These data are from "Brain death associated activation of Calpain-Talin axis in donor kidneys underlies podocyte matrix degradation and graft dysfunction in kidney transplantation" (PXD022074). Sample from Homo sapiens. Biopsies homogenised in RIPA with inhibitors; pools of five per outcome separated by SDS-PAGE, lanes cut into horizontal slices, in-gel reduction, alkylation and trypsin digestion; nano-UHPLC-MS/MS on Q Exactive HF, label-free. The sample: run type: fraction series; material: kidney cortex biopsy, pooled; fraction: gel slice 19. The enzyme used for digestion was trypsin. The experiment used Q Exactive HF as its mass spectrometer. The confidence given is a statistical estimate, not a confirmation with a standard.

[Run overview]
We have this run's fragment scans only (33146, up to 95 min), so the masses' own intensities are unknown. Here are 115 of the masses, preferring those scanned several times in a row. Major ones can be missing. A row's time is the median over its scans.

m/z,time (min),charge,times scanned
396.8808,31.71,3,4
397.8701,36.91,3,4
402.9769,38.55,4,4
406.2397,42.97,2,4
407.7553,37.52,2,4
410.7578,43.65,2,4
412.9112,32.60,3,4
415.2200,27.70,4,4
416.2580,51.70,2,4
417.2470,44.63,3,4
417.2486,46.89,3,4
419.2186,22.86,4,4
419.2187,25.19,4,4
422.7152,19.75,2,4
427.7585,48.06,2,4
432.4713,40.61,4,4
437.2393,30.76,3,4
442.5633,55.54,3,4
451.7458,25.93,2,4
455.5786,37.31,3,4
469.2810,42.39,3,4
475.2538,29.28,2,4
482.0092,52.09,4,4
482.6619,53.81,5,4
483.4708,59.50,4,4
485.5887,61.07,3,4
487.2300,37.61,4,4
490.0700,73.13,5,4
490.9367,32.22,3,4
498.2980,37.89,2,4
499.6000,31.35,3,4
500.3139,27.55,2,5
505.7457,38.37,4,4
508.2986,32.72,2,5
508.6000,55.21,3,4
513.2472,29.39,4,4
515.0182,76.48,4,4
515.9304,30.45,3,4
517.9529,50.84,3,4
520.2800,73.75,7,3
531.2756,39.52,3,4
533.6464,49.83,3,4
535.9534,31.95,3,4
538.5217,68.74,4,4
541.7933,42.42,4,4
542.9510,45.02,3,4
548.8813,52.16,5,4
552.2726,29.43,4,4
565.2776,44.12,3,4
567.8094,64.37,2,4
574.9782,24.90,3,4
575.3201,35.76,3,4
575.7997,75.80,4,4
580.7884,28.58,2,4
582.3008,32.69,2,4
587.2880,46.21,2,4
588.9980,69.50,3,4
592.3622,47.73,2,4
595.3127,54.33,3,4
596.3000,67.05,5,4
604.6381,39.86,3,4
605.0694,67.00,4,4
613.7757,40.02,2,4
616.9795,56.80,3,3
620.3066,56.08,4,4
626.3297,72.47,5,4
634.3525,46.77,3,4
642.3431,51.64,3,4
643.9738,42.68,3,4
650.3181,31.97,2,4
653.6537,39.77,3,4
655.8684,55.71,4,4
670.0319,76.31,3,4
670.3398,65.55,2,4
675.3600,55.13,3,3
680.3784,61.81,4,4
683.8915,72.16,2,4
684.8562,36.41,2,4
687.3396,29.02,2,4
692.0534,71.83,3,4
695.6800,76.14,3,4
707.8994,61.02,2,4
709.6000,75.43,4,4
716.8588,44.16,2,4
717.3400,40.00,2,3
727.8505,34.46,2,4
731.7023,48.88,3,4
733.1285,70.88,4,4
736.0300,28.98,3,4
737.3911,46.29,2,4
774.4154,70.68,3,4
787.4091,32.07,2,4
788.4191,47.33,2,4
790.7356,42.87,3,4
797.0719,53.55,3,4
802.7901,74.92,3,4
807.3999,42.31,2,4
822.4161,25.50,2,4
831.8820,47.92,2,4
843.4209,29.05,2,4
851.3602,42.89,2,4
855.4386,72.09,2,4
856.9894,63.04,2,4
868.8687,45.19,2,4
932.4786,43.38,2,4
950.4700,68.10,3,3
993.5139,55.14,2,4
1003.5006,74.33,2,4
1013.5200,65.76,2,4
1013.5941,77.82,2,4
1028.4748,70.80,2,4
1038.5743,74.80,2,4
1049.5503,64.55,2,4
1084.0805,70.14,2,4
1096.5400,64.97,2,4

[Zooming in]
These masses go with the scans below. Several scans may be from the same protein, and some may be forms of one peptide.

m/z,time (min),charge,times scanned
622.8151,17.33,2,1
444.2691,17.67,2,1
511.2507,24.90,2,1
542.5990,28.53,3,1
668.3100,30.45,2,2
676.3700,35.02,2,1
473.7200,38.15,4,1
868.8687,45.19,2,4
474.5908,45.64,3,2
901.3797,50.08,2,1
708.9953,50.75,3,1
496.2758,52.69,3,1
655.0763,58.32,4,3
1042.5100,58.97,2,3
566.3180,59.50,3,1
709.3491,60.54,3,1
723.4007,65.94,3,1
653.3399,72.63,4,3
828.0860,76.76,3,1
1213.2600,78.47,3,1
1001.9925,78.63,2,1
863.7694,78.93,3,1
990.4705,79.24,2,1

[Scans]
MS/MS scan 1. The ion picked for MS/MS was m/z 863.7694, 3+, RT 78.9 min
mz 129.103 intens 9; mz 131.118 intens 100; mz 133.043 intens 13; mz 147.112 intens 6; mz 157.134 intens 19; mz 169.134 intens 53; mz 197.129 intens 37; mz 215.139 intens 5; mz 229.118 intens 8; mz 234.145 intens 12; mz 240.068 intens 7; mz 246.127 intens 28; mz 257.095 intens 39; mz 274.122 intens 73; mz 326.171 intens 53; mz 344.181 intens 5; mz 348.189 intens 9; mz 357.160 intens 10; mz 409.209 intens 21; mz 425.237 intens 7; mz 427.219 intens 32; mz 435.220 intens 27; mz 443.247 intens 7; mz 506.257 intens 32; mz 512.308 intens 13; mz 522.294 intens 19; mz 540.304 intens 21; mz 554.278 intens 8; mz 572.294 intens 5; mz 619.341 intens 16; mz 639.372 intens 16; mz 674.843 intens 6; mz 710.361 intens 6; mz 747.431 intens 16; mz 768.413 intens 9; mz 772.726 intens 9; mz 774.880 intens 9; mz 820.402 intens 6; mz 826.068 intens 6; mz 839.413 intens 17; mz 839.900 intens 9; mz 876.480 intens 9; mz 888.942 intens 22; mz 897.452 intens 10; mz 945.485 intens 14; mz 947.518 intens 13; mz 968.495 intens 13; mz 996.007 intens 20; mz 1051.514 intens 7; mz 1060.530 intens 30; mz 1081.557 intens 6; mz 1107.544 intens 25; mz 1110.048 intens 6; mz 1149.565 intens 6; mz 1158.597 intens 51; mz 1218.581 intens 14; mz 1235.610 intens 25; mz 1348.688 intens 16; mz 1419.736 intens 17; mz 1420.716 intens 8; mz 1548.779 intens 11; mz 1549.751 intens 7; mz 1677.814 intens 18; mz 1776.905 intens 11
Annotation: y1 +K = 147.112; y2 +S = 234.145; y3 +N = 348.189; y4 +S = 435.220; y5 +A = 506.257; y6 +I = 619.341; y7 +K = 747.431; y8 +E = 876.480; y9 +A = 947.518; y10 +C(cam) = 1107.544; y10++ = 554.278; y11 +Q = 1235.610; y12 +I = 1348.688; y12++ = 674.843; y13 +A = 1419.736; y13++ = 710.361; y14 +E = 1548.779; y14++ = 774.880; y15 +E = 1677.814; y15++ = 839.413; y16 +V = 1776.905; y16++ = 888.942; y17++ +L = 945.485; y18++ +T = 996.007; y19++ +E = 1060.530; y21++ +PV = 1158.597; y21+++ = 772.726; b2 +IC(cam) = 274.122; y1-H2O = 129.103; y11-NH3 = 1218.581; y19-H2O++ = 1051.514; a2 = 246.127; int PV-CO = 169.134; int PV = 197.129; int TL = 215.139; int VE = 229.118; int PVE = 326.171; int ETL = 344.181; int C(cam)PV = 357.160; int PVET = 427.219; int VETL = 443.247; int PVETL = 540.304; int PVETLV = 639.372; Imm-C(cam) = 133.043
Ranking:
- IC(cam)PVETLVEEAIQC(cam)AEKIASNSK - 0.99
From: Enoyl-CoA hydratase, mitochondrial (ECHS1, P30084)

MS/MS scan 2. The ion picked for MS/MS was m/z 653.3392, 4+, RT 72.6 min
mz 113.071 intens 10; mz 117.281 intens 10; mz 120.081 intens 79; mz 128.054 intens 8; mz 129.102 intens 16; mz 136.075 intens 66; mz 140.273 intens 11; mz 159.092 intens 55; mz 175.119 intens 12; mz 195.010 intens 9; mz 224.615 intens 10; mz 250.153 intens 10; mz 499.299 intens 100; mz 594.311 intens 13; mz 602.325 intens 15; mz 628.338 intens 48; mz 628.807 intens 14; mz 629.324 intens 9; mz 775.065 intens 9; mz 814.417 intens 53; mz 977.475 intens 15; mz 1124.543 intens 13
Annotation: y1 +R = 175.119; y4 +PLN = 499.299; y4++ = 250.153; y5 +E = 628.338; y6 +W = 814.417; y7 +Y = 977.475; y8 +F = 1124.543; b11++ = 594.311; b12-H2O++ = 628.807; Imm-F = 120.081; Imm-Y = 136.075; Imm-W = 159.092
Ranking:
- KGKELDSNPFASLVFYWEPLNR - 0.90
From: Pyridoxine-5'-phosphate oxidase (PNPO, Q9NVS9)

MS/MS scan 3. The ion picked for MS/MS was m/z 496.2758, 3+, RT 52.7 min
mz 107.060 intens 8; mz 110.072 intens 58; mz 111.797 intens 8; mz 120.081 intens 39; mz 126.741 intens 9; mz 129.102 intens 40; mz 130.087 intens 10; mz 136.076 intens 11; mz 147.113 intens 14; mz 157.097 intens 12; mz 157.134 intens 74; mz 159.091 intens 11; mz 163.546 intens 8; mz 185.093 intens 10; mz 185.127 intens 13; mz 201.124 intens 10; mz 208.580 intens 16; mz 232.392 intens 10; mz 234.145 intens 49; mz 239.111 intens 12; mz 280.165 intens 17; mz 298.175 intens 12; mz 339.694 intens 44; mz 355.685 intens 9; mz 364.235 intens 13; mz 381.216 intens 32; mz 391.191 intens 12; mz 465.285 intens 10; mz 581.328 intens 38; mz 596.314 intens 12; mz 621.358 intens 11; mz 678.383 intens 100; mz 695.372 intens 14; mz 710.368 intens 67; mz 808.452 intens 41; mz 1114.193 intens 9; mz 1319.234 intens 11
Annotation: y1 +K = 147.113; y2 +S = 234.145; y3 +F = 381.216; y5 +SL = 581.328; y6 +P = 678.383; y6++ = 339.694; b3 +LLH = 364.235; b4 +T = 465.285; b5 +M = 596.314; b6 +N = 710.368; b6++ = 355.685; y1-H2O = 129.102; y1-NH3 = 130.087; int PS-CO = 157.097; int PS = 185.093; int SL = 201.124; int PSL-H2O = 280.165; int PSL = 298.175; Imm-H = 110.072; Imm-F = 120.081
Ranking:
- LLHTMNVPSLFSK - 0.99
From: Biogenesis of lysosome-related organelles complex 1 subunit 4 (BLOC1S4, Q9NUP1)

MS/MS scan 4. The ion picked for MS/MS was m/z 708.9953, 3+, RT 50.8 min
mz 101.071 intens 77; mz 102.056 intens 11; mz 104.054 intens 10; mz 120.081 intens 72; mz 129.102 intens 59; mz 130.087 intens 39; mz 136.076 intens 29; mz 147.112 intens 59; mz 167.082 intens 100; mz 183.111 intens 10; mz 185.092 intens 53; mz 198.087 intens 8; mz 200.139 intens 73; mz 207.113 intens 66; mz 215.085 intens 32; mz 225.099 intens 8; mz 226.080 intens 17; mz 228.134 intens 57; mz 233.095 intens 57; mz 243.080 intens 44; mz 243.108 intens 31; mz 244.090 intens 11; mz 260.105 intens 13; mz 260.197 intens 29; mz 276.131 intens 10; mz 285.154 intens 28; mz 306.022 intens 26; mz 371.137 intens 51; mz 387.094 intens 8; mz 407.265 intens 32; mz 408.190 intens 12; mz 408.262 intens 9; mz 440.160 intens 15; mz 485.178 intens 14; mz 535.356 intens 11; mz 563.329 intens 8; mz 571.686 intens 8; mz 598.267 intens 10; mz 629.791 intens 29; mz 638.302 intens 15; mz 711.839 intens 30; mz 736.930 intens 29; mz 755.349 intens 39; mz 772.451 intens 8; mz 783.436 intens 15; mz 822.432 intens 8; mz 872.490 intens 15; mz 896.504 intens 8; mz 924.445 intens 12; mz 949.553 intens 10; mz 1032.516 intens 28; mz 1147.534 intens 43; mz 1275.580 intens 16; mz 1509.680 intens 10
Annotation: y1 +K = 147.112; y2 +L = 260.197; y3 +F = 407.265; y4 +K = 535.356; y7 +YSS = 872.490; y8 +C(cam) = 1032.516; y9 +D = 1147.534; y10 +Q = 1275.580; y10++ = 638.302; y11++ +F = 711.839; y12 +S = 1509.680; y12++ = 755.349; y1-H2O = 129.102; y1-NH3 = 130.087; y10-NH3++ = 629.791; y15-NH3++ = 924.445; b2-H2O = 243.080; b3-H2O = 371.137; b4-H2O = 485.178; b5-H2O = 598.267; a1 = 102.056; a2 = 233.095; int NL-CO = 200.139; int NL = 228.134; int QN = 243.108; int QD = 244.090; int MQ = 260.105; int FQ = 276.131; Imm-Q = 101.071; Imm-M = 104.054; Imm-F = 120.081; Imm-Y = 136.076
Ranking:
- EMQNLSFQDC(cam)YSSKFLK - 0.99
From: Enoyl-CoA hydratase, mitochondrial (ECHS1, P30084)

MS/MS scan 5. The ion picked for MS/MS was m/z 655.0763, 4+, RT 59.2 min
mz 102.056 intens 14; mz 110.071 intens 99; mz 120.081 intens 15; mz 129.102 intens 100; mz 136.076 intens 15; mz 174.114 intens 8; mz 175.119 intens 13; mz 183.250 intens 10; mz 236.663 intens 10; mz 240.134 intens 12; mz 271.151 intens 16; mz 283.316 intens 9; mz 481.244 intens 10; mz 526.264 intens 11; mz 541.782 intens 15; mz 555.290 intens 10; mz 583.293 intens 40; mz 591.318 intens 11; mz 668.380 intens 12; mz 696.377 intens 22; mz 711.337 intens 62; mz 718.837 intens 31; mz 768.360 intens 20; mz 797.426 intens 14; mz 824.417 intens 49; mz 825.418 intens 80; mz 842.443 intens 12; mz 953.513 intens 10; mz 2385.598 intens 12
Annotation: y1 +R = 175.119; y4 +YST = 526.264; y6 +NA = 711.337; y7 +L = 824.417; y8++ +H = 481.244; y13++ = 718.837; y14++ +V = 768.360; b2 +NR = 271.151; b6 = 583.293; b7 +L = 696.377; b8 +E = 825.418; b9 +K = 953.513; b10++ +E = 541.782; b11++ +V = 591.318; a7 = 668.380; a8 = 797.426; Imm-E = 102.056; Imm-H = 110.071; Imm-Y = 136.076
Ranking:
- NRPGSALEKEVESMGAHLNAYSTR - 0.99
From: Cytochrome b-c1 complex subunit 1, mitochondrial (UQCRC1, P31930)

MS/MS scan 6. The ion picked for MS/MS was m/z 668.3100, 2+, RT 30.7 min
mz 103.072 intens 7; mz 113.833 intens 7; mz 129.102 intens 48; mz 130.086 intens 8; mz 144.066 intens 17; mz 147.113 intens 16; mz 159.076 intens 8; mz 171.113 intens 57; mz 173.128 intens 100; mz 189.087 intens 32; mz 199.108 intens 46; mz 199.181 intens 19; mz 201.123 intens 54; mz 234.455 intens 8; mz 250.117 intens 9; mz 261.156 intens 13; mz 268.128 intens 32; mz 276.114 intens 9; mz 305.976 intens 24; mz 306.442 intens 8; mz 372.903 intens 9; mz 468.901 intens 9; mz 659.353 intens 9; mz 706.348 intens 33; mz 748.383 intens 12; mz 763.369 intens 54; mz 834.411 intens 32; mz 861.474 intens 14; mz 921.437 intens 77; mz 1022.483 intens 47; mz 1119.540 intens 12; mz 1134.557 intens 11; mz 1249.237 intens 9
Annotation: y1 +K = 147.113; y2 +N = 261.156; y6 = 706.348; y7 +G = 763.369; y8 +A = 834.411; y9 +S = 921.437; y10 +T = 1022.483; y11 +P = 1119.540; y1-H2O = 129.102; y1-NH3 = 130.086; a2 = 189.087
Ranking:
- DTPTSAGPNSFNK - 0.99
From: PEST proteolytic signal-containing nuclear protein (PCNP, Q8WW12)

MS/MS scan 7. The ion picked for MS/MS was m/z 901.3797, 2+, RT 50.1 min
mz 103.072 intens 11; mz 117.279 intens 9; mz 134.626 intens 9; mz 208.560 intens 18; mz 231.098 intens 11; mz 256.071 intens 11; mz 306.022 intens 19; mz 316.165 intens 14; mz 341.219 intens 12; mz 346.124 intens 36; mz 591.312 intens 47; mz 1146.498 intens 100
Annotation: y9 = 1146.498; b2 +TE = 231.098; b3 +D = 346.124
Ranking:
- TEDYFPC(cam)C(cam)SERPQL - 0.60
From: Biogenesis of lysosome-related organelles complex 1 subunit 4 (BLOC1S4, Q9NUP1), if the peptide is right

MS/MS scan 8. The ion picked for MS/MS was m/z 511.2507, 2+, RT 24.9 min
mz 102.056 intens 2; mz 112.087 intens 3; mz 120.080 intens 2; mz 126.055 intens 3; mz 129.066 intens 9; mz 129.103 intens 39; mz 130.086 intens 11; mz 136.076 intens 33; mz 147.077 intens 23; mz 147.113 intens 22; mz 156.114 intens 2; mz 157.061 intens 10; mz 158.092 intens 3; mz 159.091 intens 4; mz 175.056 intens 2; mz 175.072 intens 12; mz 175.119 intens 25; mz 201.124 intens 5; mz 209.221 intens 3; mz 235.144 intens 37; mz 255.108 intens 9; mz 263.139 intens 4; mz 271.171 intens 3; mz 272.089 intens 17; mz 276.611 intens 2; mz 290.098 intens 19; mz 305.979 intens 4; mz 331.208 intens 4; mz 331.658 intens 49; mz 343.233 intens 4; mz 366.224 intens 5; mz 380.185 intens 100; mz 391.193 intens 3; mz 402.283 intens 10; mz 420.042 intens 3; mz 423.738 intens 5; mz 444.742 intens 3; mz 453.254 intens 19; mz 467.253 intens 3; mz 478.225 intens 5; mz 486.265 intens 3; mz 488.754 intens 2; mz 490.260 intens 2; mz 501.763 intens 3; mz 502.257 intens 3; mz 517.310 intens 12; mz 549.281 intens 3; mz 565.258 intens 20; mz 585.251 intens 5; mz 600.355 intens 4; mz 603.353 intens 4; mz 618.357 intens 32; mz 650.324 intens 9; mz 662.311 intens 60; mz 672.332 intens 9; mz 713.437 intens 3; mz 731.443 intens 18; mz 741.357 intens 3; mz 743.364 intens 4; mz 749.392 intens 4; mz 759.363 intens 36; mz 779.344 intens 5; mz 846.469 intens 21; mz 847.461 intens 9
Annotation: y1 +R = 175.119; y3 +TD = 391.193; y4 +S = 478.225; y5 +S = 565.258; y6 +P = 662.311; y6++ = 331.658; y7 +P = 759.363; y7++ = 380.185; b2 +YV = 263.139; y1-NH3 = 158.092; y7-H2O = 741.357; a2 = 235.144; int PPSSTD = 585.251; Imm-R-NH3 = 112.087; Imm-Y = 136.076
Ranking:
- YVPPSSTDR - 0.99
From: Mucin-1 (MUC1, P15941)
Likely interfering peptide: SSDLTDRVK [z=2] - y1 = 147.113; b2 = 175.072; b3 = 290.098; y3 = 402.283; y4 = 517.310; y5 = 618.357; y6 = 731.443; y7 = 846.469

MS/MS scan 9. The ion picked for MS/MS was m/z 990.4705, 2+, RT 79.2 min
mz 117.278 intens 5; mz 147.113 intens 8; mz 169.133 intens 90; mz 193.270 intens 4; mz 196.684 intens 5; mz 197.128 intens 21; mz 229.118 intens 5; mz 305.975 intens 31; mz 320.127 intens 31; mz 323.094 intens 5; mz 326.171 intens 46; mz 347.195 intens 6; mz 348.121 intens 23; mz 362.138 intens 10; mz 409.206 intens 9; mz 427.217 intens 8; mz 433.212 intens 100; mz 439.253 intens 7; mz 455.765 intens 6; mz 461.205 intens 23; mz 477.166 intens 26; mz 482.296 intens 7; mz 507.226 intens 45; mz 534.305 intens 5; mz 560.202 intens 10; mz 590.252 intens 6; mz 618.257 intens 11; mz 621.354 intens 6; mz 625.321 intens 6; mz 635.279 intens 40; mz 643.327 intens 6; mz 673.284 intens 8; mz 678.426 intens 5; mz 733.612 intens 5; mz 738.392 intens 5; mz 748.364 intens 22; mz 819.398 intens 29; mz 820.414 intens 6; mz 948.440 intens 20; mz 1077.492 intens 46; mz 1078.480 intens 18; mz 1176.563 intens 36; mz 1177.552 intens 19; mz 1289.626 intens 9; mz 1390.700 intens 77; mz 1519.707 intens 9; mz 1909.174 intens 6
Annotation: y1 +K = 147.113; y3 +AE = 347.195; y4 +C(cam) = 507.226; y5 +Q = 635.279; y6 +I = 748.364; y7 +A = 819.398; y8 +E = 948.440; y9 +E = 1077.492; y10 +V = 1176.563; y11 +L = 1289.626; y12 +T = 1390.700; y13 +E = 1519.707; b3 +IC(triox)P = 362.138; b4 +V = 461.205; b5 +E = 590.252; y5-NH3 = 618.257; b6-H2O = 673.284; a4 = 433.212; int PV-CO = 169.133; int PV = 197.128; int VE = 229.118; int PVE = 326.171; int C(triox)PV = 348.121; int PVET = 427.217; int C(triox)PVE = 477.166
Ranking:
- IC(triox)PVETLVEEAIQC(cam)AEK - 0.85
From: Enoyl-CoA hydratase, mitochondrial (ECHS1, P30084)

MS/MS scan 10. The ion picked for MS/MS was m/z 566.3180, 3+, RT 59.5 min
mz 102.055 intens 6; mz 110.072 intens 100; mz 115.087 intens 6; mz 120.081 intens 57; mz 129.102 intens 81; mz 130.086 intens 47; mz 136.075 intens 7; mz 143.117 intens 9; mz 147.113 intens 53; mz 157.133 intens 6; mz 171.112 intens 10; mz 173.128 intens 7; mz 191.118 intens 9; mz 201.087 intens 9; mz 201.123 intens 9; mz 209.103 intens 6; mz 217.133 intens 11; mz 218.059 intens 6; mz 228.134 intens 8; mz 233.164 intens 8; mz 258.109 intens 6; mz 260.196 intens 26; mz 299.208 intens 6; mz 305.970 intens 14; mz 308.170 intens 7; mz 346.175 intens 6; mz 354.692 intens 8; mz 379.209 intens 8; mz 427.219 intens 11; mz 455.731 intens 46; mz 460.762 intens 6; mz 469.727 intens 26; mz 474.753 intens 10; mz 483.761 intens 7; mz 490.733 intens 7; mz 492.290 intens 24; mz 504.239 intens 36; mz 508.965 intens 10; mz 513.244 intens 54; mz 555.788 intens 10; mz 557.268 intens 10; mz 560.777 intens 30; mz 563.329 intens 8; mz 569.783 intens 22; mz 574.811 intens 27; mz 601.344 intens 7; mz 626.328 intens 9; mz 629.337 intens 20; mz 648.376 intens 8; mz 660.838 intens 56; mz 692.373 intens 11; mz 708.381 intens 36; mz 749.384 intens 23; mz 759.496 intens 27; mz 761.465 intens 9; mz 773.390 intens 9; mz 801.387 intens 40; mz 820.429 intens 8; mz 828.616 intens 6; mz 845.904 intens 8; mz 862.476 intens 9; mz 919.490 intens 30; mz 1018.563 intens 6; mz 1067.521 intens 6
Annotation: y1 +K = 147.113; y2 +L = 260.196; y7 = 759.496; y13+++ = 508.965; b5 = 557.268; b7 +PF = 801.387; b8++ +H = 469.727; b9++ +S = 513.244; b10++ +I = 569.783; b11++ +L = 626.328; y1-H2O = 129.102; y1-NH3 = 130.086; b9-H2O++ = 504.239; b10-H2O++ = 560.777; b12-H2O++ = 660.838; a7 = 773.390; int SI-CO = 173.128; int SI = 201.123; Imm-E = 102.055; Imm-H = 110.072; Imm-F = 120.081
Ranking:
- GDVREPFHSILSVLK - 0.99
From: NAD(P)H-hydrate epimerase (NAXE, Q8NCW5)

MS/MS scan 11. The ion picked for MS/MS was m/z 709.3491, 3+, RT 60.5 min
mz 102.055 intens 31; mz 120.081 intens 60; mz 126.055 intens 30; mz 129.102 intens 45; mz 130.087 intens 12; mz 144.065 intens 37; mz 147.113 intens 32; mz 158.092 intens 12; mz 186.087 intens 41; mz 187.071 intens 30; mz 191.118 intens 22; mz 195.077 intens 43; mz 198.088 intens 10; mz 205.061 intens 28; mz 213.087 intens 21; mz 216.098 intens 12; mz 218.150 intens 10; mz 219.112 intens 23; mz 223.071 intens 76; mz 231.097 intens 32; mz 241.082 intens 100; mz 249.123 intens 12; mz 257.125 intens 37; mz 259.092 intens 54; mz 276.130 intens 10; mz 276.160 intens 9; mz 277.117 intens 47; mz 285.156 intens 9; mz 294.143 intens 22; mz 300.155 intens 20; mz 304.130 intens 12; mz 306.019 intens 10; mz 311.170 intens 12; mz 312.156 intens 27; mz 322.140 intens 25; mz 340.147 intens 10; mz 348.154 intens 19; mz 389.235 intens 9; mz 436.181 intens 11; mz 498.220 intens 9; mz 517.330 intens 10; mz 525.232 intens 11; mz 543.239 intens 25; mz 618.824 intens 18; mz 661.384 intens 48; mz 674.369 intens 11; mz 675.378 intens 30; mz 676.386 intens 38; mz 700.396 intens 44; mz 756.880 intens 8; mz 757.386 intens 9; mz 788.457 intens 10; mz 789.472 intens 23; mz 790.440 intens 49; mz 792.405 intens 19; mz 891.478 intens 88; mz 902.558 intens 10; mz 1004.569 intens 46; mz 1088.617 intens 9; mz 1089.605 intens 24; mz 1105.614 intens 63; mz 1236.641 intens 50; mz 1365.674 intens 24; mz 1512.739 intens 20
Annotation: y1 +K = 147.113; y2 +E = 276.160; y3 +L = 389.235; y4 +K = 517.330; y6 +GS = 661.384; y7 +E = 790.440; y8 +T = 891.478; y9 +L = 1004.569; y10 +T = 1105.614; y11 +M = 1236.641; y11++ = 618.824; y12 +E = 1365.674; y13 +F = 1512.739; y13++ = 756.880; y14++ +A = 792.405; b2 +(ac)-ES = 259.092; b5 +VNA = 543.239; y1-H2O = 129.102; y1-NH3 = 130.087; b2-H2O = 241.082; b3-H2O = 340.147; b5-H2O = 525.232; a1 = 144.065; a2 = 231.097; int NA-CO = 158.092; int NA = 186.087; int EG = 187.071; int AF-CO = 191.118; int AF = 219.112; int FE-CO = 249.123; int NAA = 257.125; int FE = 277.117; int VNA = 285.156; int AFE = 348.154; Imm-E = 102.055; Imm-F = 120.081; y13++ 13C = 757.386
Ranking:
- (ac)-ESVNAAFEMTLTEGSKLEK - 0.85
From: Enoyl-CoA hydratase, mitochondrial (ECHS1, P30084)

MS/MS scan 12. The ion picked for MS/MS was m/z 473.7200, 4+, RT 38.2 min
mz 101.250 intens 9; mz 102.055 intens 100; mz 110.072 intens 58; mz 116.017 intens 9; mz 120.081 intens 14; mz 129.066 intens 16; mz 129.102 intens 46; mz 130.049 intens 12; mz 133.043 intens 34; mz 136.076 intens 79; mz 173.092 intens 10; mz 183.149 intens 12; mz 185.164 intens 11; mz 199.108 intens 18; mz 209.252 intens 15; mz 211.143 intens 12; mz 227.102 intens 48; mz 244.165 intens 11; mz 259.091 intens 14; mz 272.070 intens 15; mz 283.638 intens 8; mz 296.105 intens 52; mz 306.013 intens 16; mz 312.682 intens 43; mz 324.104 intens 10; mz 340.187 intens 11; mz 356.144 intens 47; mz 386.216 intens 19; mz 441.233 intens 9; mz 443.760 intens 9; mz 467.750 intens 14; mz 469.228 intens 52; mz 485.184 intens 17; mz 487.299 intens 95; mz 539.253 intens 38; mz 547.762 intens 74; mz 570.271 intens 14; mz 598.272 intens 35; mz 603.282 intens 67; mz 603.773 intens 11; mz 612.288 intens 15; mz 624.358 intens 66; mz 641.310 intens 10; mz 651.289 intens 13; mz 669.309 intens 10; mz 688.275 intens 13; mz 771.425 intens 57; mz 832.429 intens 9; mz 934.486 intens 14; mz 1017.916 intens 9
Annotation: y2 +PK = 244.165; y4 +SR = 487.299; y5 +H = 624.358; y5++ = 312.682; y6 +F = 771.425; y6++ = 386.216; y7 +Y = 934.486; y7++ = 467.750; y8++ +C(cam) = 547.762; y9++ +E = 612.288; b2 +LP = 211.143; b3 +E = 340.187; b4 +E = 469.228; b5 +E = 598.272; b6 +A = 669.309; y1-H2O = 129.102; y8-NH3++ = 539.253; y9-H2O++ = 603.282; y9-NH3++ = 603.773; b6-H2O = 651.289; a2 = 183.149; a4 = 441.233; a6 = 641.310; int PE-CO = 199.108; int PE = 227.102; int EE = 259.091; int C(cam)Y-CO = 296.105; int C(cam)Y = 324.104; int PEE = 356.144; int PEEE = 485.184; Imm-E = 102.055; Imm-H = 110.072; Imm-F = 120.081; Imm-C(cam) = 133.043; Imm-Y = 136.076
Ranking:
- LPEEEAEC(cam)YFHSRPK - 0.98
From: Pyridoxine-5'-phosphate oxidase (PNPO, Q9NVS9)

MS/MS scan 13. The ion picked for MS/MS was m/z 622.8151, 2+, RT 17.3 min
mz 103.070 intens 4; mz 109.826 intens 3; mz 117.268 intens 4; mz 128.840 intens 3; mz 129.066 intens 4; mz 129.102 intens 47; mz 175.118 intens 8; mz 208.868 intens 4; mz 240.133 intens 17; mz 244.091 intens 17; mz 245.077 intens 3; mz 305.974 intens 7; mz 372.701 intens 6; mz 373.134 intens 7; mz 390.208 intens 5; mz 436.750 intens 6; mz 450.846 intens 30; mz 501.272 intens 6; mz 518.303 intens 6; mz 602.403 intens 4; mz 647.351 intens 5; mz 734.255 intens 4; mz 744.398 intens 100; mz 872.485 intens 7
Annotation: y1 +R = 175.118; y3 +SQ = 390.208; y4 +K = 518.303; y5 +E = 647.351; y6 +P = 744.398; y6++ = 372.701; y7 +K = 872.485; y7++ = 436.750; y8++ +E = 501.272; b2 +AG = 129.066; b3 +D = 244.091; b4 +E = 373.134; int DE = 245.077
Ranking:
- AGDEKPEKSQR - 0.99
From: PEST proteolytic signal-containing nuclear protein (PCNP, Q8WW12)

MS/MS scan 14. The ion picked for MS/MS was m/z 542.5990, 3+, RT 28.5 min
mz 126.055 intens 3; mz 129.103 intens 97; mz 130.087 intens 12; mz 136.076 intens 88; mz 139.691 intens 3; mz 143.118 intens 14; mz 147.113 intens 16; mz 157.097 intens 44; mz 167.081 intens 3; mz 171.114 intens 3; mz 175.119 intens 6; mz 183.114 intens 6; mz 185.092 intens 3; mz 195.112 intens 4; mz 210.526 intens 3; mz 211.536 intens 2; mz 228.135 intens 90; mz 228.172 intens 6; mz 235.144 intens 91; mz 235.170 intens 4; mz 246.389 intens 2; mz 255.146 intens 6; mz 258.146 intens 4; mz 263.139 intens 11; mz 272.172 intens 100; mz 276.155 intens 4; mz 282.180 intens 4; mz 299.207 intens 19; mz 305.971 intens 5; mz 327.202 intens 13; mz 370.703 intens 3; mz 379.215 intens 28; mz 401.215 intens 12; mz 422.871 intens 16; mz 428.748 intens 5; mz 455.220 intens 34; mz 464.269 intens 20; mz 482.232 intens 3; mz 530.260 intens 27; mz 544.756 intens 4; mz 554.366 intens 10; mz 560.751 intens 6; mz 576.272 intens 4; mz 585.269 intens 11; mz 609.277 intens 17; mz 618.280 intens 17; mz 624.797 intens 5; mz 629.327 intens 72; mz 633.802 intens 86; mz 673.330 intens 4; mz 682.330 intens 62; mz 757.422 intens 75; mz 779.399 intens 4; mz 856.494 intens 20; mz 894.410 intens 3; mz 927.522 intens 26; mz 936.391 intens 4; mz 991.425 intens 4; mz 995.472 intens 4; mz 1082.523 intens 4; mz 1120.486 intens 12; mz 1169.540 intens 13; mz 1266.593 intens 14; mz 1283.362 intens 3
Against scan 8, this peptide measures about 604.29 Da heavier. The peaks in common include that scan's b2. Moved by the same mass: that scan's y1 to 779.399 (y6 here), y3 to 995.472 (y8 here), y4 to 1082.523 (y9 here), y5 to 1169.540 (y10 here), y6 to 1266.593 (y11 here).
Annotation: y1 +K = 147.113; y2 +E = 276.155; y6 = 779.399; y8 +TD = 995.472; y9 +S = 1082.523; y10 +S = 1169.540; y10++ = 585.269; y11 +P = 1266.593; y11++ = 633.802; y11+++ = 422.871; y12++ +P = 682.330; y12+++ = 455.220; b2 +YV = 263.139; y1-H2O = 129.103; y1-NH3 = 130.087; y2-H2O = 258.146; y10-H2O++ = 576.272; y11-H2O++ = 624.797; y12-H2O++ = 673.330; a2 = 235.144; Imm-Y = 136.076
Ranking:
- YVPPSSTDRSPYEK - 0.99
From: Mucin-1 (MUC1, P15941)
Likely interfering peptide: GVAVKVEEPR [z=2] - b2 = 157.097; y1 = 175.119; b3 = 228.135; y2 = 272.172; b4 = 327.202; y3 = 401.215; y4 = 530.260; b6 = 554.366; y5 = 629.327; y6 = 757.422; y7 = 856.494; y8 = 927.522

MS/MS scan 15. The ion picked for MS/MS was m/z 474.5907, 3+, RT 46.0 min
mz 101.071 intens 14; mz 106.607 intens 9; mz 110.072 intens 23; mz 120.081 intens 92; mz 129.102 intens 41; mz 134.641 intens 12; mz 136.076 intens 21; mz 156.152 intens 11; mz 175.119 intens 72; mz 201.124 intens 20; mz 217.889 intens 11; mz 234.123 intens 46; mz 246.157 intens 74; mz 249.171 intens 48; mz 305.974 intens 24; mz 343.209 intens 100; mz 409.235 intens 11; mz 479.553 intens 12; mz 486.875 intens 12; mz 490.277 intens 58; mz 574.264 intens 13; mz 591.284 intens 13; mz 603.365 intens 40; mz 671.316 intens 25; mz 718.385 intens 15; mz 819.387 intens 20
Annotation: y1 +R = 175.119; y2 +A = 246.157; y3 +P = 343.209; y4 +F = 490.277; y5 +I = 603.365; y6 +D = 718.385; b5 = 591.284; b7 +LD = 819.387; b5-NH3 = 574.264; Imm-Q = 101.071; Imm-F = 120.081; Imm-Y = 136.076
Ranking:
- KNYGQLDIFPAR - 0.99
From: Mucin-1 (MUC1, P15941)

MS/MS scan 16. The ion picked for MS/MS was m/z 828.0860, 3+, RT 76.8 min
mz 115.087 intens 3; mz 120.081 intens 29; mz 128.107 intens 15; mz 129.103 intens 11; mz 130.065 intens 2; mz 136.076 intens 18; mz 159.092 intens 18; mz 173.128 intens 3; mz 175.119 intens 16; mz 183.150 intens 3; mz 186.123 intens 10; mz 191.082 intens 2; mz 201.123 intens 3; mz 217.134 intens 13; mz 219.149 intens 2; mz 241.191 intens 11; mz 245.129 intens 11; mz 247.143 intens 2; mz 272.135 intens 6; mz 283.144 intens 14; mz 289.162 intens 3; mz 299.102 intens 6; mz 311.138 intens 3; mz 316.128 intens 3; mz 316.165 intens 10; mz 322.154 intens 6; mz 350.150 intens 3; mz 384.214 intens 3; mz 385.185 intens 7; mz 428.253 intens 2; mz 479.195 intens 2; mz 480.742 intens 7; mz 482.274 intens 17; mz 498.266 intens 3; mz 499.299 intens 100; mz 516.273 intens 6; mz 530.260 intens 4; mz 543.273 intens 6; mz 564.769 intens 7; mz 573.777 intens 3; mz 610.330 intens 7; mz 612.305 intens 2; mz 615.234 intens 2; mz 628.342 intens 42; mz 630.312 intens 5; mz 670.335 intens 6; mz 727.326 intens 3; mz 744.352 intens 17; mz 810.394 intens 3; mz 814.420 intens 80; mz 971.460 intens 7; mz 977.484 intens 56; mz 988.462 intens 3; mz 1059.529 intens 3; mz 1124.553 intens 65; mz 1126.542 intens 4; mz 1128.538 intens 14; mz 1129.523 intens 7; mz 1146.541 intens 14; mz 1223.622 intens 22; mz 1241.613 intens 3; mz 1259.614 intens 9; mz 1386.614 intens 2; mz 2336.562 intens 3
Against scan 2, this peptide measures about 128.09 Da lighter. Recurring here: that scan's y1, y4, y5, y6, y7 and y8. Moved by the same mass, divided by the ion's charge: that scan's b11++ to 530.260 (b10++ here).
Annotation: y1 +R = 175.119; y2 +N = 289.162; y4 +PL = 499.299; y5 +E = 628.342; y6 +W = 814.420; y7 +Y = 977.484; y8 +F = 1124.553; y9 +V = 1223.622; y9++ = 612.305; b2 +GK = 186.123; b4 +EL = 428.253; b5 +D = 543.273; b6 +S = 630.312; b7 +N = 744.352; b9 +PF = 988.462; b10++ +A = 530.260; b11 +S = 1146.541; b11++ = 573.777; b12 +L = 1259.614; y2-NH3 = 272.135; y4-NH3 = 482.274; y5-H2O = 610.330; b7-NH3 = 727.326; b9-NH3 = 971.460; b11-H2O = 1128.538; b11-NH3 = 1129.523; b11-H2O++ = 564.769; b12-H2O = 1241.613; int SL-CO = 173.128; int SL = 201.123; int PF-CO = 217.134; int VF-CO = 219.149; int PF = 245.129; int VF = 247.143; int FY-CO = 283.144; int FY = 311.138; int WE = 316.128; int PFA = 316.165; int YW-CO = 322.154; int YW = 350.150; int YWE = 479.195; Imm-F = 120.081; Imm-Y = 136.076; Imm-W = 159.092
Ranking:
- GKELDSNPFASLVFYWEPLNR - 0.99
From: Pyridoxine-5'-phosphate oxidase (PNPO, Q9NVS9)

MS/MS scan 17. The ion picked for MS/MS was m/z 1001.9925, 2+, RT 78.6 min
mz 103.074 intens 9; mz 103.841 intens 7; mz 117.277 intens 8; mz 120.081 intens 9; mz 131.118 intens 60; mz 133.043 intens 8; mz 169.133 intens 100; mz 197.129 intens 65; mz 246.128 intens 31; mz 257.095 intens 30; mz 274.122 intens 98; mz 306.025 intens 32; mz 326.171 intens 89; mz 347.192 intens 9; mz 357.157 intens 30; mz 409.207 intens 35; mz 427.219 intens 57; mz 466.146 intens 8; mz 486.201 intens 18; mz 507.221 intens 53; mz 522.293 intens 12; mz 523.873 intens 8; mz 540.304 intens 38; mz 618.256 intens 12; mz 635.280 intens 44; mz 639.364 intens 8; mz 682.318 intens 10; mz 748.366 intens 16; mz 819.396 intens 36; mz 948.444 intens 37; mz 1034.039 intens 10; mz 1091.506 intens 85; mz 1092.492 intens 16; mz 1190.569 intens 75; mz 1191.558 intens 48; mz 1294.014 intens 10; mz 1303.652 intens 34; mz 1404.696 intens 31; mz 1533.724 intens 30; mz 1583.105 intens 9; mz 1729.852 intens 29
Compared with scan 9, the neutral mass is about 23.04 Da heavier. Shared peaks include that scan's y3, y4, y5, y6, y7 and y8.
Annotation: y3 +AEK = 347.192; y4 +C(cam) = 507.221; y5 +Q = 635.280; y6 +I = 748.366; y7 +A = 819.396; y8 +E = 948.444; y9 +E(me) = 1091.506; y10 +V = 1190.569; y11 +L = 1303.652; y12 +T = 1404.696; y13 +E = 1533.724; y15 +PV = 1729.852; b2 +IC(cam) = 274.122; y5-NH3 = 618.256; b6-H2O = 682.318; a2 = 246.128; int PV-CO = 169.133; int PV = 197.129; int PVE = 326.171; int C(cam)PV = 357.157; int PVET = 427.219; int C(cam)PVE = 486.201; int PVETL = 540.304; Imm-C(cam) = 133.043
Ranking:
- IC(cam)PVETLVE(me)EAIQC(cam)AEK - 0.90
From: Enoyl-CoA hydratase, mitochondrial (ECHS1, P30084)

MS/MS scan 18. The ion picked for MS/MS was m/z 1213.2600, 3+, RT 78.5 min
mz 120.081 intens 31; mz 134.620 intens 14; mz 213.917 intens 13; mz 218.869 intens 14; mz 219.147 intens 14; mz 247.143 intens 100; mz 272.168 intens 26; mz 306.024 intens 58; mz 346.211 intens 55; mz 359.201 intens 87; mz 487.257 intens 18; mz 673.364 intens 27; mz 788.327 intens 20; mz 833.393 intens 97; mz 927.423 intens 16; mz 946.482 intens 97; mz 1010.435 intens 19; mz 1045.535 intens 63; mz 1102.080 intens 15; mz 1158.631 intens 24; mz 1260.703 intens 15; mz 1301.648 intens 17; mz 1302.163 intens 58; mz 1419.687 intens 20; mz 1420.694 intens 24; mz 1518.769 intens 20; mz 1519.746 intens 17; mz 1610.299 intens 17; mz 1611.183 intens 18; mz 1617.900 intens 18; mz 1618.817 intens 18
Annotation: y2 +PR = 272.168; y3 +S = 359.201; y4 +Q = 487.257; y6 +SV = 673.364; y7 +C(cam) = 833.393; y8 +L = 946.482; y9 +V = 1045.535; y10 +L = 1158.631; y12 +C(cam)T = 1419.687; y13 +V = 1518.769; b2 +FV = 247.143; b3 +V = 346.211; a2 = 219.147; Imm-F = 120.081; y12 13C = 1420.694
Ranking:
- FVVAPGEDMRQLADGSMDVVVC(cam)TLVLC(cam)SVQSPR at M+2 - 0.80
- FVVAPGEDMRQ(deam)LADGSMDVVVC(cam)TLVLC(cam)SVQSPR at M+1 - 0.10
From: Thiol S-methyltransferase TMT1B (TMT1B, Q6UX53)

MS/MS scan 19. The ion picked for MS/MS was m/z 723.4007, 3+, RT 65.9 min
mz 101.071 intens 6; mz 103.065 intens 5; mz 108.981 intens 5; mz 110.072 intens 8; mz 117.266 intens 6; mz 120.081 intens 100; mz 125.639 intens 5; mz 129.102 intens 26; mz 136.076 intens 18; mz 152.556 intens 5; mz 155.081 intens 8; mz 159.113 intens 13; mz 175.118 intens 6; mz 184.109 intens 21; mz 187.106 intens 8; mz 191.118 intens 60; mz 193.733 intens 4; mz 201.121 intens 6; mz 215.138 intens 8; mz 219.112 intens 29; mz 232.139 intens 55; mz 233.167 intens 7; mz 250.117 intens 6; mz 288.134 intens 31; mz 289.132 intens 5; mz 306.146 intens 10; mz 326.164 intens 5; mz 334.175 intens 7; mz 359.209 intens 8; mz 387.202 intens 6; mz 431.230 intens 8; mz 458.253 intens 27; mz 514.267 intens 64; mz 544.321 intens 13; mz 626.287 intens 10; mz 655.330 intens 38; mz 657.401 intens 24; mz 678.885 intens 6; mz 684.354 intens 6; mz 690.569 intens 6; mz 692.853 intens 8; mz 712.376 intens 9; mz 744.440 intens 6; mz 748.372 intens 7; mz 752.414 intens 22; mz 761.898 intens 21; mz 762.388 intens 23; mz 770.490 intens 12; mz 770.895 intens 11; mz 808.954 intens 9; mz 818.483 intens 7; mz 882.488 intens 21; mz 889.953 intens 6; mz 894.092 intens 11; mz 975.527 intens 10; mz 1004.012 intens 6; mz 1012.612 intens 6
Annotation: y1 +R = 175.118; y3 +QQ = 431.230; y4 +L = 544.321; y5 +L = 657.401; y6 +L = 770.490; y8 +NK = 1012.612; y11++ +NTE = 678.885; y12++ +F = 752.414; y13++ +L = 808.954; y14++ +F = 882.488; y16++ +SV = 975.527; b2 +AF = 219.112; b3 +S = 306.146; b3-H2O = 288.134; b4-H2O = 387.202; a2 = 191.118; int SV-CO = 159.113; int SV = 187.106; int FSV = 334.175; Imm-Q = 101.071; Imm-F = 120.081
Ranking:
- AFSVFLFNTENKLLLQQR - 0.99
From: Isopentenyl-diphosphate Delta-isomerase 1 (IDI1, Q13907)

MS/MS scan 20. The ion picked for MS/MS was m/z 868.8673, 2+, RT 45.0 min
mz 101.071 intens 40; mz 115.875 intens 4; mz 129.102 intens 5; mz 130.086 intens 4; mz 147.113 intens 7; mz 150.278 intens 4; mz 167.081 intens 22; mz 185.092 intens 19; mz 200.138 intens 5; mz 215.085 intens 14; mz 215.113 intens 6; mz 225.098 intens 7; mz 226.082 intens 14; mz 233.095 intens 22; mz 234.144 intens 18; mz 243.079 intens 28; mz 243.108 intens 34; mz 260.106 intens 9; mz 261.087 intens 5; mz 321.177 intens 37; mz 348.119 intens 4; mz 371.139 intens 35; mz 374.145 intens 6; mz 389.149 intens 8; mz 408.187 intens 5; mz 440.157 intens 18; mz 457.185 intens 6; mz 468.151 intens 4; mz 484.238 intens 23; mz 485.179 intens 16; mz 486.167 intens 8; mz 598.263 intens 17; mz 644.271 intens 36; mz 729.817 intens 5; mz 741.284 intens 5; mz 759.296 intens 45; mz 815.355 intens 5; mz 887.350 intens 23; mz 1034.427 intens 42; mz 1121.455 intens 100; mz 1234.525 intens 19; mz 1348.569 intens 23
Relative to scan 4, the neutral mass is about 388.24 Da lighter. The peaks in common include that scan's y1. Moved by the same mass: scan 4's y7 to 484.238 (y4 here), y8 to 644.271 (y5 here), y9 to 759.296 (y6 here), y10 to 887.350 (y7 here), y12 to 1121.455 (y9 here).
Annotation: y1 +K = 147.113; y2 +S = 234.144; y3 +S = 321.177; y4 +Y = 484.238; y5 +C(cam) = 644.271; y6 +D = 759.296; y7 +Q = 887.350; y8 +F = 1034.427; y9 +S = 1121.455; y10 +L = 1234.525; y11 +N = 1348.569; b2 +EM = 261.087; b3 +Q = 389.149; y1-H2O = 129.102; y1-NH3 = 130.086; y6-H2O = 741.284; y12-H2O++ = 729.817; b2-H2O = 243.079; b3-H2O = 371.139; b4-H2O = 485.179; b4-NH3 = 486.167; b5-H2O = 598.263; a2 = 233.095; int QN-CO = 215.113; int QN = 243.108; int MQ = 260.106; Imm-Q = 101.071
Ranking:
- EMQNLSFQDC(cam)YSSK - 0.99
From: Enoyl-CoA hydratase, mitochondrial (ECHS1, P30084)

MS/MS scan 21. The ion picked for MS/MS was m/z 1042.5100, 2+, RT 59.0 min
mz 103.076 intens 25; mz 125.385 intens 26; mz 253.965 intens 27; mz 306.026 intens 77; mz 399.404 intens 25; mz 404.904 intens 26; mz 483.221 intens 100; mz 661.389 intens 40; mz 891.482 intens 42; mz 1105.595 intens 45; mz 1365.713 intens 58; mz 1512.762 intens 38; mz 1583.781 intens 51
Against scan 11, the neutral mass is about 42.02 Da lighter. Recurring here: that scan's y6, y8, y10 and y13.
Annotation: y6 = 661.389; y8 +TE = 891.482; y10 +TL = 1105.595; y12 +EM = 1365.713; y13 +F = 1512.762; y14 +A = 1583.781; b5-H2O = 483.221
Ranking:
- ESVNAAFEMTLTEGSKLEK - 0.90
From: Enoyl-CoA hydratase, mitochondrial (ECHS1, P30084)

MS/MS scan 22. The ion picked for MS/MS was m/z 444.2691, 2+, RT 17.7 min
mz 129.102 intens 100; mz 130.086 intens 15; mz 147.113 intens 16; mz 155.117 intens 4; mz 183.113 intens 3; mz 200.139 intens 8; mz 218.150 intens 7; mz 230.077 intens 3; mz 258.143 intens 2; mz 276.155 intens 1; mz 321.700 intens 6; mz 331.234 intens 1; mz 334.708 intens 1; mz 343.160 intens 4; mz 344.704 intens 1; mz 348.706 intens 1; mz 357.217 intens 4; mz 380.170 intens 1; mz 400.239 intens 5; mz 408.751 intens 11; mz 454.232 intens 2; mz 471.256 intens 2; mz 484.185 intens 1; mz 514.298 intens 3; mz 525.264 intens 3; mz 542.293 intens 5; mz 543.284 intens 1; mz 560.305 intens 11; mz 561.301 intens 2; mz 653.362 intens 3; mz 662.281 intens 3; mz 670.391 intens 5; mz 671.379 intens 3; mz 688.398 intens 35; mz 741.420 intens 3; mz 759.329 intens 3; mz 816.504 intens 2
Annotation: y1 +K = 147.113; y2 +A = 218.150; y3 +L = 331.234; y5 +DN = 560.305; y6 +K = 688.398; y6++ = 344.704; y7 +K = 816.504; y7++ = 408.751; b2 +AK = 200.139; b6 = 670.391; b7 +A = 741.420; y1-H2O = 129.102; y1-NH3 = 130.086; y5-H2O = 542.293; y5-NH3 = 543.284; y6-NH3 = 671.379; y7-NH3++ = 400.239; b2-NH3 = 183.113; b6-NH3 = 653.362; int DN = 230.077; int DNL = 343.160; int KDNL = 471.256
Ranking:
- AKKDNLAK - 0.99
From: Ras-related protein Rab-35 (RAB35, Q15286)

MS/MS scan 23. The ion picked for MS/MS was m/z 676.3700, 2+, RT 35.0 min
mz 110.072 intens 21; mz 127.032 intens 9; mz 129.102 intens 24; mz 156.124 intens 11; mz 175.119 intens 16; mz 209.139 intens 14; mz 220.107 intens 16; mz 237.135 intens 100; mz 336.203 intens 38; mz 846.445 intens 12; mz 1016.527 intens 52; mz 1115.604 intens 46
Annotation: y1 +R = 175.119; y10 = 1115.604; b2 +VH = 237.135; b3 +V = 336.203; a2 = 209.139; Imm-H = 110.072
Ranking:
- VHVVALATEQER - 0.90
From: Autophagy-related protein 101 (ATG101, Q9BSB4)

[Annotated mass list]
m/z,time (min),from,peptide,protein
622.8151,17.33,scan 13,AGDEKPEKSQR,PCNP
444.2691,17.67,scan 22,AKKDNLAK,RAB35
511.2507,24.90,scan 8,YVPPSSTDR,MUC1
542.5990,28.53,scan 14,YVPPSSTDRSPYEK,MUC1
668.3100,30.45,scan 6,DTPTSAGPNSFNK,PCNP
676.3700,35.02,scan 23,VHVVALATEQER,ATG101
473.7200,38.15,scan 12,LPEEEAEC(cam)YFHSRPK,PNPO
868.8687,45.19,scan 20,EMQNLSFQDC(cam)YSSK,ECHS1
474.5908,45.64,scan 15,KNYGQLDIFPAR,MUC1
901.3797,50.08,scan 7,TEDYFPC(cam)C(cam)SERPQL (uncertain),"BLOC1S4, if the peptide is right"
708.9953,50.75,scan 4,EMQNLSFQDC(cam)YSSKFLK,ECHS1
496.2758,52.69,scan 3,LLHTMNVPSLFSK,BLOC1S4
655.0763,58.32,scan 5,NRPGSALEKEVESMGAHLNAYSTR,UQCRC1
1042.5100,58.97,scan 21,ESVNAAFEMTLTEGSKLEK,ECHS1
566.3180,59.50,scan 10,GDVREPFHSILSVLK,NAXE
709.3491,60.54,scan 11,(ac)-ESVNAAFEMTLTEGSKLEK,ECHS1
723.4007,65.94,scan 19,AFSVFLFNTENKLLLQQR,IDI1
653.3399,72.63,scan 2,KGKELDSNPFASLVFYWEPLNR,PNPO
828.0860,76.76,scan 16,GKELDSNPFASLVFYWEPLNR,PNPO
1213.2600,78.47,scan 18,FVVAPGEDMRQLADGSMDVVVC(cam)TLVLC(cam)SVQSPR at M+2 (uncertain),TMT1B
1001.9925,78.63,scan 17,IC(cam)PVETLVE(me)EAIQC(cam)AEK,ECHS1
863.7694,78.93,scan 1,IC(cam)PVETLVEEAIQC(cam)AEKIASNSK,ECHS1
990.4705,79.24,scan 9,IC(triox)PVETLVEEAIQC(cam)AEK,ECHS1

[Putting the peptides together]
- Scans 1, 4, 9, 11, 17, 20 and 21: 5 peptides of Enoyl-CoA hydratase, mitochondrial (ECHS1, P30084). These scans cover residues 102-118, 212-234 and 242-260 of its 290 residues.
- Scans 2, 12 and 16: 3 peptides of Pyridoxine-5'-phosphate oxidase (PNPO, Q9NVS9). These scans cover residues 117-138 and 149-163 of its 261 residues.
- Scans 6 and 13: 2 peptides of PEST proteolytic signal-containing nuclear protein (PCNP, Q8WW12). These scans cover residues 6-16 and 138-150 of its 178 residues.
- Scans 8, 14 and 15: 3 peptides of Mucin-1 (MUC1, P15941). These scans cover residues 1189-1200 and 1218-1231 of its 1255 residues.